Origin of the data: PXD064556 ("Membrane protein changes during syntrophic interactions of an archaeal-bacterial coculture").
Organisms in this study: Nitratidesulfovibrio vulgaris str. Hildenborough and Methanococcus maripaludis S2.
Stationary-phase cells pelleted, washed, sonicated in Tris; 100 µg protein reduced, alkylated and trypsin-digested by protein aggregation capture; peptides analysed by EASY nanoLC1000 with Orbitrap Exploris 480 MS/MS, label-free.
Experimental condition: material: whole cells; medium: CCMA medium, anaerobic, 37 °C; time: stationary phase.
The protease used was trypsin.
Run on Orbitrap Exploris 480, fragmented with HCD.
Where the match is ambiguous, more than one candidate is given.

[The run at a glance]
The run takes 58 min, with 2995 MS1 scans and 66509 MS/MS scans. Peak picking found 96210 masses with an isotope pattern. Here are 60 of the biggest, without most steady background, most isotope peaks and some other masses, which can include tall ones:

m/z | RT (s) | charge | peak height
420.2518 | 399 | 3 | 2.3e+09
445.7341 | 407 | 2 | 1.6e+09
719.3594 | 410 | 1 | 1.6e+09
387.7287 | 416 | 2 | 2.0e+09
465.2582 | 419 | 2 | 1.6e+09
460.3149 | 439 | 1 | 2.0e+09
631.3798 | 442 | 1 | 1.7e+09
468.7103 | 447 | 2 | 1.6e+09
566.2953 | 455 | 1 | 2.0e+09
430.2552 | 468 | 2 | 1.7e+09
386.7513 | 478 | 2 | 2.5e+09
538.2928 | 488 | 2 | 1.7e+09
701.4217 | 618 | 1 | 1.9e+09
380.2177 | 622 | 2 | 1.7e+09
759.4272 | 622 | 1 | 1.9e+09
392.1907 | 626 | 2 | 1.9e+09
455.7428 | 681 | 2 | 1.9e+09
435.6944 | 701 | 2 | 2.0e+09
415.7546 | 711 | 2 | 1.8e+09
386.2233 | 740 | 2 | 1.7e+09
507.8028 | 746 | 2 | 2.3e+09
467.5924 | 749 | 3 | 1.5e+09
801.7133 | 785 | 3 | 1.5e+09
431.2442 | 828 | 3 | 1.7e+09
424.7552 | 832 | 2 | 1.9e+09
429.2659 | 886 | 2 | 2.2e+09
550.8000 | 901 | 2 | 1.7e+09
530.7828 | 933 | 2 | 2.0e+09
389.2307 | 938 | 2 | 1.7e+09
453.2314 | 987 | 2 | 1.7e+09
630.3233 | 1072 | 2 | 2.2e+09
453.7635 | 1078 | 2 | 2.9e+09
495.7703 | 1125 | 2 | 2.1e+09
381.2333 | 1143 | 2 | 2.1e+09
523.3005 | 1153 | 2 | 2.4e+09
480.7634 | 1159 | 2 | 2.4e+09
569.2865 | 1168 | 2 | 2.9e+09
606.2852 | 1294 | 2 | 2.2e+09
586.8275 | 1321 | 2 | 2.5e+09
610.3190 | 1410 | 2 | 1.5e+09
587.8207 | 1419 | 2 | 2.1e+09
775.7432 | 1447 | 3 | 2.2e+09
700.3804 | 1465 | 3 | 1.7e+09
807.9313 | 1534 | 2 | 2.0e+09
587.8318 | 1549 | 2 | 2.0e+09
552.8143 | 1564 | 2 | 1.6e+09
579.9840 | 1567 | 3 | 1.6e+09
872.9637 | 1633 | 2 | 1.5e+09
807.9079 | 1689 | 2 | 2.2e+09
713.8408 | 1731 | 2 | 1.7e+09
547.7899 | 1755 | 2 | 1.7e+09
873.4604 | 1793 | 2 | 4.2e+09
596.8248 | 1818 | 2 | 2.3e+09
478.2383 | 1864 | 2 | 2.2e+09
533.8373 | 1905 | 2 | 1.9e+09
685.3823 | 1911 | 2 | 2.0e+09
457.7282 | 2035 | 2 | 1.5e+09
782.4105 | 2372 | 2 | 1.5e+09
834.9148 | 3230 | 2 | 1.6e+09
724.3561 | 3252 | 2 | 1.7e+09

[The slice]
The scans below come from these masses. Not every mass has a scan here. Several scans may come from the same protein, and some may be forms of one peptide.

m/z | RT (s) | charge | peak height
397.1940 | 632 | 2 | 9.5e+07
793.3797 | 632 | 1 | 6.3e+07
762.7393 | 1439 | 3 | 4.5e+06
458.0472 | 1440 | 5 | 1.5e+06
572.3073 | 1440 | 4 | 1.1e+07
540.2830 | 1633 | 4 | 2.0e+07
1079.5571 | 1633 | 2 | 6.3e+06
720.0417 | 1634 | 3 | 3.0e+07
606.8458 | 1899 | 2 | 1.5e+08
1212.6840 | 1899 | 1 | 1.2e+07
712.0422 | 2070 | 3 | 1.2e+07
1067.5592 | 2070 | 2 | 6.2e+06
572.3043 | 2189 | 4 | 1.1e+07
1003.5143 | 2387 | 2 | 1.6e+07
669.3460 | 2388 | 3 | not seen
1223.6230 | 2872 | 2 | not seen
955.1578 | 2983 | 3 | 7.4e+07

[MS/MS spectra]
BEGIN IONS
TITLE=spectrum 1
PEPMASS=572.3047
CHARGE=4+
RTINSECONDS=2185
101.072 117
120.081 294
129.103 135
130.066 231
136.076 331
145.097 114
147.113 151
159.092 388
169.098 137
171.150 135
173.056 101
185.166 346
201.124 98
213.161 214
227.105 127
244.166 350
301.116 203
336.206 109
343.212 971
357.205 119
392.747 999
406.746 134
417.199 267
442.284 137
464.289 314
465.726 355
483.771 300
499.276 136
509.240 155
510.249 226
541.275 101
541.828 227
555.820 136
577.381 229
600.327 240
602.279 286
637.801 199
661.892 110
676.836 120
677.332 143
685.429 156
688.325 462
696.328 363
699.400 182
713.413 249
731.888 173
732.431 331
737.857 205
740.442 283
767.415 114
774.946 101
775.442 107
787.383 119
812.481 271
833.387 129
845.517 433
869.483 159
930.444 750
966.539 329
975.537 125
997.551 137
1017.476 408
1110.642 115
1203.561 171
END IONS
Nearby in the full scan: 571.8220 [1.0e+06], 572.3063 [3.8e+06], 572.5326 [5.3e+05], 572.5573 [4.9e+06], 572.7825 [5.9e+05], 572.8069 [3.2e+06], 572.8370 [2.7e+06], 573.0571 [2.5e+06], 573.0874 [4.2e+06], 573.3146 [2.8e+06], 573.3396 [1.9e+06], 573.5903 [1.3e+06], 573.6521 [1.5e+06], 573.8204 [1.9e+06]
Interpreted peaks: 120.081 [imm(F)], 159.092 [imm(W)], 357.205 [b5++], 406.746 [b6++], 417.199 [y6++], 465.726 [y7++], 509.240 [y8++], 510.249 [y4], 600.327 [b4], 602.279 [y9++], 637.801 [y10++], 688.325 [y11++], 696.328 [y5], 713.413 [b5], 737.857 [y12++], 787.383 [y13++], 812.481 [b6], 833.387 [y6], 930.444 [y7], 1017.476 [y8], 1203.561 [y9]
Shortlist:
1. RKEWIVVTAWSPHWMFGR: near certain
Source protein: Glycine/betaine/L-proline ABC transporter, periplasmic-binding protein (DVU_2297, Q729Q3, Nitratidesulfovibrio vulgaris)

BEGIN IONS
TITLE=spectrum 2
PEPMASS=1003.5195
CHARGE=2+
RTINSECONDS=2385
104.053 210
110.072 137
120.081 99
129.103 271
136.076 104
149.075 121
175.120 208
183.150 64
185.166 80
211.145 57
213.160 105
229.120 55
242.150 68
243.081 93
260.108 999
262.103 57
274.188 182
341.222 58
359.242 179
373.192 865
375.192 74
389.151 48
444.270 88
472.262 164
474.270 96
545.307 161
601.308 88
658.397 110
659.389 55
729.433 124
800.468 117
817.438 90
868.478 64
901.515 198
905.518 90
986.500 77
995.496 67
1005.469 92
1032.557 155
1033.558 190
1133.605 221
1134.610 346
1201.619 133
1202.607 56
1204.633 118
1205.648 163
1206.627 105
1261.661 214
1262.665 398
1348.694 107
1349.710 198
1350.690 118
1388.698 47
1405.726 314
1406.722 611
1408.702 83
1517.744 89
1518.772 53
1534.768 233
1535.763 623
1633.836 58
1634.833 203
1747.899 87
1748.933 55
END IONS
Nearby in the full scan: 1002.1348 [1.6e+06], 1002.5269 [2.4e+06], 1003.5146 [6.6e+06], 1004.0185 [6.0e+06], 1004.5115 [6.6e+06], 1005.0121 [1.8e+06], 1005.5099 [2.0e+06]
Interpreted peaks: 104.053 [imm(M)], 175.120 [y1], 185.166 [internal-LV-CO], 213.160 [internal-LV], 229.120 [internal-VE], 242.150 [internal-QL], 243.081 [b2-NH3], 260.108 [b2], 341.222 [internal-QLV], 359.242 [y3], 373.192 [b3], 444.270 [a4], 472.262 [b4], 474.270 [y4], 545.307 [y5], 601.308 [b5], 658.397 [y6], 729.433 [y7], 800.468 [y8], 901.515 [y9], 1032.557 [y10], 1033.558 [y10 13C], 1133.605 [y11], 1204.633 [y12], 1261.661 [y13], 1348.694 [y14], 1388.698 [y15-NH3], 1405.726 [y15], 1517.744 [y16-NH3], 1534.768 [y16], 1633.836 [y17]
Shortlist:
1. MQLVEGSGATMTAALADAIR: very likely
Source protein: Glycine/betaine/L-proline ABC transporter, periplasmic-binding protein (DVU_2297, Q729Q3, Nitratidesulfovibrio vulgaris)

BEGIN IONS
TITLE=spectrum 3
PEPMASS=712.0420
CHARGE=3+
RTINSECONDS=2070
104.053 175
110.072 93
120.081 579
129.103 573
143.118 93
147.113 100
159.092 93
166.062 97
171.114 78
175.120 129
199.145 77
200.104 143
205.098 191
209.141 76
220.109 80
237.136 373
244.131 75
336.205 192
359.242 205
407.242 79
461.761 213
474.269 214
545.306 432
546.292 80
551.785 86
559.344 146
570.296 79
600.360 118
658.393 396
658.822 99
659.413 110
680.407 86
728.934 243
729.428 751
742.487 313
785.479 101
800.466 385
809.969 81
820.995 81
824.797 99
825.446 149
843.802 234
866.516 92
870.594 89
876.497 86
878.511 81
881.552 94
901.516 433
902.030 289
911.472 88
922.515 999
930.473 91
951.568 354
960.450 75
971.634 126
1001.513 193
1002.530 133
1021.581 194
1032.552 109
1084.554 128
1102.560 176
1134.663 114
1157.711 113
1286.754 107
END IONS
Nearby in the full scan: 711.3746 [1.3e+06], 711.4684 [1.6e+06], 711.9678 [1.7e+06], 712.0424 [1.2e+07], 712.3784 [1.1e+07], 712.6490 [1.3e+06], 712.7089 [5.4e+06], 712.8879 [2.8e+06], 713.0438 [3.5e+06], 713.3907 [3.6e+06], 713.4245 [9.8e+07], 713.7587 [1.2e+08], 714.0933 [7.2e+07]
Relative to scan 2, the neutral mass is about 128.08 Da heavier. The peaks in common include that scan's y3, y4, y5, y6, y7, y8, y9 and y10.
Interpreted peaks: 104.053 [imm(M)], 175.120 [y1], 244.131 [internal-TAA], 359.242 [y3], 474.269 [y4], 545.306 [y5], 551.785 [b11++], 600.360 [b5], 658.393 [y6], 658.822 [b13-H2O++], 729.428 [y7], 800.466 [y8], 901.516 [y9], 930.473 [b9], 1001.513 [b10], 1032.552 [y10], 1084.554 [b11-H2O], 1102.560 [b11]
Shortlist:
1. KMQLVEGSGATMTAALADAIR: near certain
Source protein: Glycine/betaine/L-proline ABC transporter, periplasmic-binding protein (DVU_2297, Q729Q3, Nitratidesulfovibrio vulgaris)

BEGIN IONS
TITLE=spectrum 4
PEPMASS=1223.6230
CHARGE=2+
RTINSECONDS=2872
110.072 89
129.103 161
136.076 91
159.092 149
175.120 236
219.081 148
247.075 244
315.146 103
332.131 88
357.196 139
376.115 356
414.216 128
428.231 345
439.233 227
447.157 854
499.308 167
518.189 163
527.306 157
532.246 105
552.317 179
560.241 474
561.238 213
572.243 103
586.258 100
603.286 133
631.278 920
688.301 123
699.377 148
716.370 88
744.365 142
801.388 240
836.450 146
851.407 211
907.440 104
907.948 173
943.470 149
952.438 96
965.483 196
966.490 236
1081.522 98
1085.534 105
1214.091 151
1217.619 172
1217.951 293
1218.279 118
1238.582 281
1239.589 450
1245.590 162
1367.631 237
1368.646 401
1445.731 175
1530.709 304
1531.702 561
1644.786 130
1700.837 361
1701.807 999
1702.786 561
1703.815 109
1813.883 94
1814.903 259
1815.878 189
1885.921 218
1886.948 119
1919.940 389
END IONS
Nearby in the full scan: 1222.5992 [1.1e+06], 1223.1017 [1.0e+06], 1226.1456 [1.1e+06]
Interpreted peaks: 136.076 [imm(Y)], 159.092 [imm(W)], 175.120 [y1], 357.196 [b3], 414.216 [y4-H2O], 428.231 [b4], 499.308 [a5], 527.306 [b5], 1445.731 [y14], 1919.940 [y18]
Shortlist:
1. LGWAVPDYVTVNSIAELDAAADR: very likely
Source protein: Glycine/betaine/L-proline ABC transporter, periplasmic-binding protein (DVU_2297, Q729Q3, Nitratidesulfovibrio vulgaris)
Likely interfering peptide: DMEALAIGLYEGTDEHFLTYR (2+), giving 247.075 [b2], 439.233 [y3], 447.157 [b4], 552.317 [y4], 560.241 [b5], 631.278 [b6], 744.365 [b7], 801.388 [b8], 836.450 [y6], 965.483 [y7], 1238.582 [y10], 1367.631 [y11], 1813.883 [y15]

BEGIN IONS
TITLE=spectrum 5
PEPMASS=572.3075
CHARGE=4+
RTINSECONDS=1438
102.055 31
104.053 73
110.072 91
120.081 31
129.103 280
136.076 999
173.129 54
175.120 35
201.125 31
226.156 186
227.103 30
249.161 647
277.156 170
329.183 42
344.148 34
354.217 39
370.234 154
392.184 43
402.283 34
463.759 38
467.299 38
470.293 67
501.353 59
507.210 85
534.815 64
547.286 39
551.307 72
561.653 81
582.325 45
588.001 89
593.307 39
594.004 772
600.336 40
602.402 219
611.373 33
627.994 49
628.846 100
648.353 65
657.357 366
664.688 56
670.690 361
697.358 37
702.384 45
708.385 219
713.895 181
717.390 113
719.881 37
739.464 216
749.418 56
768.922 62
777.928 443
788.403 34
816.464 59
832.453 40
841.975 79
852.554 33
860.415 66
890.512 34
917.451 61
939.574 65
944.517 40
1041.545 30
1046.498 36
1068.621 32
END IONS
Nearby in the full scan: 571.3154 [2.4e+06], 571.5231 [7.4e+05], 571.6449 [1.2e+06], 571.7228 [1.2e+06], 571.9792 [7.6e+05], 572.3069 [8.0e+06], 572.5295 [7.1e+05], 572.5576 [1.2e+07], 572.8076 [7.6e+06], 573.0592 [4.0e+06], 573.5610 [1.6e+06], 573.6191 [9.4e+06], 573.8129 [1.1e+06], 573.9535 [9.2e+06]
Interpreted peaks: 102.055 [imm(E)], 104.053 [imm(M)], 110.072 [imm(H)], 129.103 [y1-H2O], 136.076 [imm(Y)], 173.129 [internal-SI-CO], 201.125 [internal-SI], 226.156 [internal-PK], 249.161 [a2], 277.156 [b2], 344.148 [internal-LDD], 354.217 [internal-PKGA], 370.234 [y6++], 392.184 [b3], 402.283 [y3], 467.299 [internal-PKGAL], 470.293 [y8++], 501.353 [y4], 507.210 [b4], 534.815 [y9++], 561.653 [y16+++], 594.004 [y17+++], 600.336 [y10++], 602.402 [y5], 628.846 [y11++], 648.353 [y12-H2O++], 657.357 [y12++], 670.690 [y19+++], 708.385 [y20+++], 713.895 [y13++], 739.464 [y6], 749.418 [y14++], 768.922 [y15-H2O++], 777.928 [y15++], 841.975 [y16++], 860.415 [b8], 890.512 [y17++], 939.574 [y8], 1068.621 [y9]
Shortlist:
1. YLDDPKGALGGMESIHTVVRK: near certain
Source protein: Glycine/betaine/L-proline ABC transporter, periplasmic-binding protein (DVU_2297, Q729Q3, Nitratidesulfovibrio vulgaris)

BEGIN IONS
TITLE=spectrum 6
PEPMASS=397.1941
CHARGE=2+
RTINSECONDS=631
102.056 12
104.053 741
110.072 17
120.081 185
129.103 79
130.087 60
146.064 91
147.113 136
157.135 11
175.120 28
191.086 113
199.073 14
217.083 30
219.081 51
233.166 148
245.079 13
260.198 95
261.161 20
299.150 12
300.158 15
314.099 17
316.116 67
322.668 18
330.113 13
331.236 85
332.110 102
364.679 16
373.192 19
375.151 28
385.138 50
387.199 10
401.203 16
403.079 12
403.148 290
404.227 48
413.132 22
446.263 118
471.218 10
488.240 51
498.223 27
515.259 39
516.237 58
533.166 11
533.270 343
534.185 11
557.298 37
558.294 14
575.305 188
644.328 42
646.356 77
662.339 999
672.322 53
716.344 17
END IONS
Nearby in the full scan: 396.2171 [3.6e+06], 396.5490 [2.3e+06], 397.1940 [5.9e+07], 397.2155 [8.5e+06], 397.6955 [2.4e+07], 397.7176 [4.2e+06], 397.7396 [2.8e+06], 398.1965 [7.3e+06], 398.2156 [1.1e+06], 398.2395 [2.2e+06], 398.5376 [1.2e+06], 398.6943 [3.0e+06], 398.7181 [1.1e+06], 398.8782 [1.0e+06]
Interpreted peaks: 102.056 [imm(E)], 104.053 [imm(M)], 129.103 [y1-H2O], 130.087 [y1-NH3], 147.113 [y1], 191.086 [a2], 199.073 [internal-SE-H2O], 217.083 [internal-SE], 219.081 [b2], 245.079 [internal-ED], 260.198 [y2], 300.158 [internal-DAI], 314.099 [internal-SED-H2O], 316.116 [internal-EDA], 322.668 [y6-H2O++], 330.113 [b3-H2O], 331.236 [y3], 332.110 [internal-SED], 403.148 [internal-SEDA], 446.263 [y4], 534.185 [b5], 557.298 [y5-H2O], 575.305 [y5], 644.328 [y6-H2O], 662.339 [y6]
Shortlist:
1. MSEDAIK: near certain
Source protein: Glycine/betaine/L-proline ABC transporter, periplasmic-binding protein (DVU_2297, Q729Q3, Nitratidesulfovibrio vulgaris)

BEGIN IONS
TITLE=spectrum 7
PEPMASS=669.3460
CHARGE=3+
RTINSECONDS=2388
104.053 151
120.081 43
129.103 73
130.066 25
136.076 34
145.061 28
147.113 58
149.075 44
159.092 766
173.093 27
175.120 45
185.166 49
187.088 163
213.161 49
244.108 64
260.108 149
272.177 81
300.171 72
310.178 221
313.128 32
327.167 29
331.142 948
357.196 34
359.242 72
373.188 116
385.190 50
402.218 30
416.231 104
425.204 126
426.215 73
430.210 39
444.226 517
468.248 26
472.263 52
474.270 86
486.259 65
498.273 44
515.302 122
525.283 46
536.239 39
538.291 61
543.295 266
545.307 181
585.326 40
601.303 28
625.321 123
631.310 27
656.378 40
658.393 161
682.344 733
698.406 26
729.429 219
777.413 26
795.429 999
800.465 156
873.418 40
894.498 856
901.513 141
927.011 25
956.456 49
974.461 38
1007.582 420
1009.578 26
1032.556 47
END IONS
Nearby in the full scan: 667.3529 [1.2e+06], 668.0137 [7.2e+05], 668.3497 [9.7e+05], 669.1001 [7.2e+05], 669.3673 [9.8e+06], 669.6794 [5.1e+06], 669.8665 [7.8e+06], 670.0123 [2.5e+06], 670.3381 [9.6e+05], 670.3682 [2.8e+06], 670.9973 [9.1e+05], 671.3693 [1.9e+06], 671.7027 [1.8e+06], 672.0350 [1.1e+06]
The same neutral mass as scan 2, at another charge and at about the same time. Recurring here: that scan's y3, y4, y5, y6, y7, y8, y9 and y10.
Interpreted peaks: 104.053 [imm(M)], 175.120 [y1], 260.108 [b2], 359.242 [y3], 373.188 [b3], 472.263 [b4], 474.270 [y4], 545.307 [y5], 601.303 [b5], 658.393 [y6], 729.429 [y7], 800.465 [y8], 873.418 [b9], 901.513 [y9], 956.456 [b10-H2O], 974.461 [b10], 1032.556 [y10]
Shortlist:
1. MQLVEGSGATMTAALADAIR: near certain
Source protein: Glycine/betaine/L-proline ABC transporter, periplasmic-binding protein (DVU_2297, Q729Q3, Nitratidesulfovibrio vulgaris)
Likely interfering peptide: SGWLVIGSLDYK (2+), giving 145.061 [b2], 147.113 [y1], 310.178 [y2], 331.142 [b3], 425.204 [y3], 444.226 [b4], 538.291 [y4], 543.295 [b5], 625.321 [y5], 656.378 [b6], 682.344 [y6], 795.429 [y7], 894.498 [y8], 1007.582 [y9]

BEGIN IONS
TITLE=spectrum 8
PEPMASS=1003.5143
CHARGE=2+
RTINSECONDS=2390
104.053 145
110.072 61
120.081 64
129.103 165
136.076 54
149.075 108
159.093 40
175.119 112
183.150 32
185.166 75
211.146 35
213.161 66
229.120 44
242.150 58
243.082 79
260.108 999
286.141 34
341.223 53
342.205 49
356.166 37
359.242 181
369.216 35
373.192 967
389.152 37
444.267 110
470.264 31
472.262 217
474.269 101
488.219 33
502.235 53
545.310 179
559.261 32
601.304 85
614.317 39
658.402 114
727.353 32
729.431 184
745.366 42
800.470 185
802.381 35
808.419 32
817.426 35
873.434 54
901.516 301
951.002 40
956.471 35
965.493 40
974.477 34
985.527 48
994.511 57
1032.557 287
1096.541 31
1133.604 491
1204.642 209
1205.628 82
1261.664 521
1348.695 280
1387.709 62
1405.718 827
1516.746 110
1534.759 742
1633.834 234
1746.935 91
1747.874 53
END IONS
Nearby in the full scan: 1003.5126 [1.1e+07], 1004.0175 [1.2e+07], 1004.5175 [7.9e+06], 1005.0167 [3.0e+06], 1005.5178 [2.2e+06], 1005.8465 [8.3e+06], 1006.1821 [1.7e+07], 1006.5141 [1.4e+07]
Same neutral mass as scan 7, at another charge and at about the same time. Recurring here: scan 7's y1, y3, y4, y5, y7, y8, y9 and y10.
Interpreted peaks: 104.053 [imm(M)], 175.119 [y1], 185.166 [internal-LV-CO], 213.161 [internal-LV], 229.120 [internal-VE], 242.150 [internal-QL], 243.082 [b2-NH3], 260.108 [b2], 286.141 [internal-VEG], 341.223 [internal-QLV], 342.205 [internal-LVE], 356.166 [b3-NH3], 359.242 [y3], 373.192 [b3], 444.267 [a4], 470.264 [internal-QLVE], 472.262 [b4], 474.269 [y4], 545.310 [y5], 601.304 [b5], 727.353 [b7-H2O], 729.431 [y7], 745.366 [b7], 800.470 [y8], 802.381 [b8], 808.419 [y17-H2O++], 817.426 [y17++], 901.516 [y9], 994.511 [precursor-H2O++], 1032.557 [y10], 1133.604 [y11], 1204.642 [y12], 1261.664 [y13], 1348.695 [y14], 1387.709 [y15-H2O], 1405.718 [y15], 1516.746 [y16-H2O], 1534.759 [y16], 1633.834 [y17]
Shortlist:
1. MQLVEGSGATMTAALADAIR: near certain
Source protein: Glycine/betaine/L-proline ABC transporter, periplasmic-binding protein (DVU_2297, Q729Q3, Nitratidesulfovibrio vulgaris)

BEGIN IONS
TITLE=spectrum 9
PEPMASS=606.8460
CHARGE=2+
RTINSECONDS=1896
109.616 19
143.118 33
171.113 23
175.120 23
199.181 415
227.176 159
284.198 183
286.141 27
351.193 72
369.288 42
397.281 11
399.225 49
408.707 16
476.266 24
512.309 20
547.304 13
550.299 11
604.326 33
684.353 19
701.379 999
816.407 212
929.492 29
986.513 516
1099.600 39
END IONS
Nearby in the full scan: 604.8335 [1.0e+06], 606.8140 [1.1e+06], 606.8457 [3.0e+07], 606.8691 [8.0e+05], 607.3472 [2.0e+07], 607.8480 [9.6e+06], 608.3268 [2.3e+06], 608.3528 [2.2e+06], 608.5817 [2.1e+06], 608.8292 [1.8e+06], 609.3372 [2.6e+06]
Interpreted peaks: 143.118 [internal-IG-CO], 171.113 [internal-IG], 175.120 [y1], 199.181 [a2], 227.176 [b2], 284.198 [b3], 286.141 [internal-GID], 351.193 [y7++], 369.288 [a4], 397.281 [b4], 399.225 [internal-IGID], 408.707 [y8++], 476.266 [y4], 512.309 [b5], 547.304 [y5], 550.299 [y11++], 604.326 [y6], 684.353 [y7-NH3], 701.379 [y7], 816.407 [y8], 929.492 [y9], 986.513 [y10], 1099.600 [y11]
Shortlist:
1. IIGIDPGAGLMR: near certain
Source protein: Glycine/betaine/L-proline ABC transporter, periplasmic-binding protein (DVU_2297, Q729Q3, Nitratidesulfovibrio vulgaris)

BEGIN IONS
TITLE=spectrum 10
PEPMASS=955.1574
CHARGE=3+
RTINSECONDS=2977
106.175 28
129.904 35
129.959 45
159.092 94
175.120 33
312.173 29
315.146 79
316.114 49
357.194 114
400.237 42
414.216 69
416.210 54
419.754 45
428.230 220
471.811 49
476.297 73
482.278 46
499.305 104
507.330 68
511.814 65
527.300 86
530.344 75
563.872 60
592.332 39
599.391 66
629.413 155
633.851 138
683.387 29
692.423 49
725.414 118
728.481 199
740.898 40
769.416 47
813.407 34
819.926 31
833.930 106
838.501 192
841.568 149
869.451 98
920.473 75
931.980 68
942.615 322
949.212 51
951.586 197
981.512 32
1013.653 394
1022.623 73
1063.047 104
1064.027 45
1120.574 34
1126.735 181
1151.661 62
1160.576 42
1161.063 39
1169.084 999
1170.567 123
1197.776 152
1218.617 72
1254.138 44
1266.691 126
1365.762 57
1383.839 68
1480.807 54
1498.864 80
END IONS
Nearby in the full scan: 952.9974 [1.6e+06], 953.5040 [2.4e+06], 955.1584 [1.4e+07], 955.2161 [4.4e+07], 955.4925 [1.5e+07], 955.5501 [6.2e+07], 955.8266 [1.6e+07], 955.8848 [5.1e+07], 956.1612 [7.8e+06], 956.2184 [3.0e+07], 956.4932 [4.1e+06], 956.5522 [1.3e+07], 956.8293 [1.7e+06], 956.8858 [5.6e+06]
Against scan 4, the neutral mass is about 417.22 Da heavier. Shared peaks include scan 4's b3, b4, b5 and y1.
Interpreted peaks: 159.092 [imm(W)], 175.120 [y1], 315.146 [internal-GWA], 357.194 [b3], 400.237 [a4], 414.216 [internal-GWAV], 428.230 [b4], 499.305 [a5], 527.300 [b5], 592.332 [y5], 920.473 [y9], 931.980 [y18++], 981.512 [y19++], 1063.047 [y20++], 1160.576 [y22-NH3++], 1169.084 [y22++], 1218.617 [y23++], 1254.138 [y24++]
Shortlist:
1. LGWAVPDYVTVNSIAELDAAADRFGGR: very likely
Source protein: Glycine/betaine/L-proline ABC transporter, periplasmic-binding protein (DVU_2297, Q729Q3, Nitratidesulfovibrio vulgaris)
Likely interfering peptide: MQRPLVIIAEDVDGEALATLVVNKLR (3+), giving 416.210 [b3], 530.344 [y4], 629.413 [y5], 725.414 [b6], 728.481 [y6], 838.501 [b7], 841.568 [y7], 942.615 [y8], 951.586 [b8], 1013.653 [y9], 1022.623 [b9], 1126.735 [y10], 1151.661 [b10], 1197.776 [y11], 1266.691 [b11], 1365.762 [b12], 1383.839 [y13], 1498.864 [y14]

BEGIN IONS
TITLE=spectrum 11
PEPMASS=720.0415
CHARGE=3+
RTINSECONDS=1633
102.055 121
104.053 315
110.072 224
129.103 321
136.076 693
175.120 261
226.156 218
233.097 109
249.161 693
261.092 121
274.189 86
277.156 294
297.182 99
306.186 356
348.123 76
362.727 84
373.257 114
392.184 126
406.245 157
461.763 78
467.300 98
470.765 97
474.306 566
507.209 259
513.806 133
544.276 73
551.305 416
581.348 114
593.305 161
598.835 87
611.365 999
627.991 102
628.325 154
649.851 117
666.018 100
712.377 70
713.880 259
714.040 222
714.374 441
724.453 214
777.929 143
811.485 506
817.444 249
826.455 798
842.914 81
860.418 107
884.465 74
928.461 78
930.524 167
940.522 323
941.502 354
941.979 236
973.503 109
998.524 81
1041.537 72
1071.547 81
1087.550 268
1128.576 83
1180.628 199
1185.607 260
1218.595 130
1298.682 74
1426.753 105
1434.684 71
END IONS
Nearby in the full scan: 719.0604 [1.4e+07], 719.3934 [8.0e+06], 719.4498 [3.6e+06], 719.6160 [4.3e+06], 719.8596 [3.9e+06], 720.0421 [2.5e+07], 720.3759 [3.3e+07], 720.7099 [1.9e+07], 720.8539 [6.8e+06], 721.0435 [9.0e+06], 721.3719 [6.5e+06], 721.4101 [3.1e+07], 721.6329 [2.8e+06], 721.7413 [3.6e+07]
Against scan 5, the neutral mass is about 128.10 Da lighter. Recurring here: that scan's b2, b3, b4 and b8. Moved by the same mass, divided by the ion's charge: scan 5's y3 to 274.189 (y2 here), y4 to 373.257 (y3 here), y5 to 474.306 (y4 here), y6 to 611.365 (y5 here), y6++ to 306.186 (y5++ here).
Interpreted peaks: 102.055 [imm(E)], 104.053 [imm(M)], 110.072 [imm(H)], 136.076 [imm(Y)], 175.120 [y1], 226.156 [internal-PK], 233.097 [internal-ME-CO], 249.161 [a2], 261.092 [internal-ME], 274.189 [y2], 277.156 [b2], 297.182 [y5-H2O++], 306.186 [y5++], 348.123 [internal-MES], 362.727 [y6++], 373.257 [y3], 392.184 [b3], 406.245 [y7++], 461.763 [y8-H2O++], 467.300 [internal-PKGAL], 470.765 [y8++], 474.306 [y4], 507.209 [b4], 544.276 [b11++], 593.305 [y11++], 611.365 [y5], 627.991 [y18+++], 628.325 [y18+++ 13C], 649.851 [y12++], 713.880 [y14++], 714.040 [precursor-H2O+++], 714.374 [precursor-H2O+++ 13C], 724.453 [y6], 777.929 [y15++], 811.485 [y7], 817.444 [y16-H2O++], 826.455 [y16++], 842.914 [b16++], 860.418 [b8], 940.522 [y8], 973.503 [b9], 1087.550 [b11], 1128.576 [y10], 1185.607 [y11], 1218.595 [b12], 1298.682 [y12], 1426.753 [y14]
Shortlist:
1. YLDDPKGALGGMESIHTVVR: near certain
Source protein: Glycine/betaine/L-proline ABC transporter, periplasmic-binding protein (DVU_2297, Q729Q3, Nitratidesulfovibrio vulgaris)

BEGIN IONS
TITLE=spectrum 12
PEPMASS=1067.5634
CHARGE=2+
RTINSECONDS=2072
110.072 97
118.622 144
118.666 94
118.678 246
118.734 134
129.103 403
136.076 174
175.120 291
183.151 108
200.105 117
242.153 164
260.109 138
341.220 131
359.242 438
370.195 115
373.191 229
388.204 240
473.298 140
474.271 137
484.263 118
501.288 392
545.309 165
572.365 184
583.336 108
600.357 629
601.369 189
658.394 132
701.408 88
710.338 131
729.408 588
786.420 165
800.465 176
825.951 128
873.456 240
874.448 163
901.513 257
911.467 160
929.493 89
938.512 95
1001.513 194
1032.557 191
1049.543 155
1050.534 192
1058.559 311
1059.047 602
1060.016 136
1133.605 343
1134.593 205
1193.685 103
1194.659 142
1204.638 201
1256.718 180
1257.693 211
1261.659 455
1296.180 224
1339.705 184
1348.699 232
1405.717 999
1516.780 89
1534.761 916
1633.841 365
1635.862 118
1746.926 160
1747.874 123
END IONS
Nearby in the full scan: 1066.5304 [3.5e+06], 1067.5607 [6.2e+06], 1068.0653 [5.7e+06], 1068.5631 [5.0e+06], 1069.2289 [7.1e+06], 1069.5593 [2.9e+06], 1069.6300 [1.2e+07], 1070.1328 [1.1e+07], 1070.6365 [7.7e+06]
The same neutral mass as scan 3, in a different charge state and at about the same time. Recurring here: that scan's y1, y3, y4, y5, y6, y8, y9 and y10.
Interpreted peaks: 175.120 [y1], 242.153 [internal-QL], 260.109 [internal-MQ], 341.220 [internal-QLV], 359.242 [y3], 370.195 [b3-H2O], 373.191 [internal-MQL], 388.204 [b3], 474.271 [y4], 484.263 [b4-NH3], 501.288 [b4], 545.309 [y5], 572.365 [a5], 583.336 [b5-NH3], 600.357 [b5], 658.394 [y6], 701.408 [a6], 729.408 [b6], 786.420 [b7], 800.465 [y8], 873.456 [b8], 901.513 [y9], 1001.513 [b10], 1032.557 [y10], 1058.559 [precursor-H2O++], 1059.047 [precursor-NH3++], 1133.605 [y11], 1204.638 [y12], 1261.659 [y13], 1348.699 [y14], 1405.717 [y15], 1534.761 [y16], 1633.841 [y17], 1746.926 [y18]
Shortlist:
1. KMQLVEGSGATMTAALADAIR: near certain
Source protein: Glycine/betaine/L-proline ABC transporter, periplasmic-binding protein (DVU_2297, Q729Q3, Nitratidesulfovibrio vulgaris)

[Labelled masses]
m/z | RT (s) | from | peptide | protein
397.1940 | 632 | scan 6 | MSEDAIK | Glycine/betaine/L-proline ABC transporter, periplasmic-binding protein (Q729Q3)
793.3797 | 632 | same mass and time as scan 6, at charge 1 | MSEDAIK | Glycine/betaine/L-proline ABC transporter, periplasmic-binding protein (Q729Q3)
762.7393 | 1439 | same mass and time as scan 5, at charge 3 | YLDDPKGALGGMESIHTVVRK | Glycine/betaine/L-proline ABC transporter, periplasmic-binding protein (Q729Q3)
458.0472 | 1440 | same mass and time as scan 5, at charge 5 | YLDDPKGALGGMESIHTVVRK | Glycine/betaine/L-proline ABC transporter, periplasmic-binding protein (Q729Q3)
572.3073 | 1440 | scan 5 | YLDDPKGALGGMESIHTVVRK | Glycine/betaine/L-proline ABC transporter, periplasmic-binding protein (Q729Q3)
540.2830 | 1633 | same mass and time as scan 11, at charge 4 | YLDDPKGALGGMESIHTVVR | Glycine/betaine/L-proline ABC transporter, periplasmic-binding protein (Q729Q3)
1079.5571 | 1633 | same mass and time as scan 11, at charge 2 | YLDDPKGALGGMESIHTVVR | Glycine/betaine/L-proline ABC transporter, periplasmic-binding protein (Q729Q3)
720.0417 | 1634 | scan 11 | YLDDPKGALGGMESIHTVVR | Glycine/betaine/L-proline ABC transporter, periplasmic-binding protein (Q729Q3)
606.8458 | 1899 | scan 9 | IIGIDPGAGLMR | Glycine/betaine/L-proline ABC transporter, periplasmic-binding protein (Q729Q3)
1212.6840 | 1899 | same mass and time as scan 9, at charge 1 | IIGIDPGAGLMR | Glycine/betaine/L-proline ABC transporter, periplasmic-binding protein (Q729Q3)
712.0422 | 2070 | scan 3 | KMQLVEGSGATMTAALADAIR | Glycine/betaine/L-proline ABC transporter, periplasmic-binding protein (Q729Q3)
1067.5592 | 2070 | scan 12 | KMQLVEGSGATMTAALADAIR | Glycine/betaine/L-proline ABC transporter, periplasmic-binding protein (Q729Q3)
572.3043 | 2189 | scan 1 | RKEWIVVTAWSPHWMFGR | Glycine/betaine/L-proline ABC transporter, periplasmic-binding protein (Q729Q3)
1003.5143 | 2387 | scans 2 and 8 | MQLVEGSGATMTAALADAIR | Glycine/betaine/L-proline ABC transporter, periplasmic-binding protein (Q729Q3)
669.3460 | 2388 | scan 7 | MQLVEGSGATMTAALADAIR | Glycine/betaine/L-proline ABC transporter, periplasmic-binding protein (Q729Q3)
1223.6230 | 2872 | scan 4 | LGWAVPDYVTVNSIAELDAAADR | Glycine/betaine/L-proline ABC transporter, periplasmic-binding protein (Q729Q3)
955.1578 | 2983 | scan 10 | LGWAVPDYVTVNSIAELDAAADRFGGR | Glycine/betaine/L-proline ABC transporter, periplasmic-binding protein (Q729Q3)

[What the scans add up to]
- Scans 1, 2, 3, 4, 5, 6, 7, 8, 9, 10, 11 and 12: 9 peptides of Glycine/betaine/L-proline ABC transporter, periplasmic-binding protein (DVU_2297, Q729Q3, Nitratidesulfovibrio vulgaris). These scans cover residues 112-157, 163-201 and 206-226 of its 285 residues.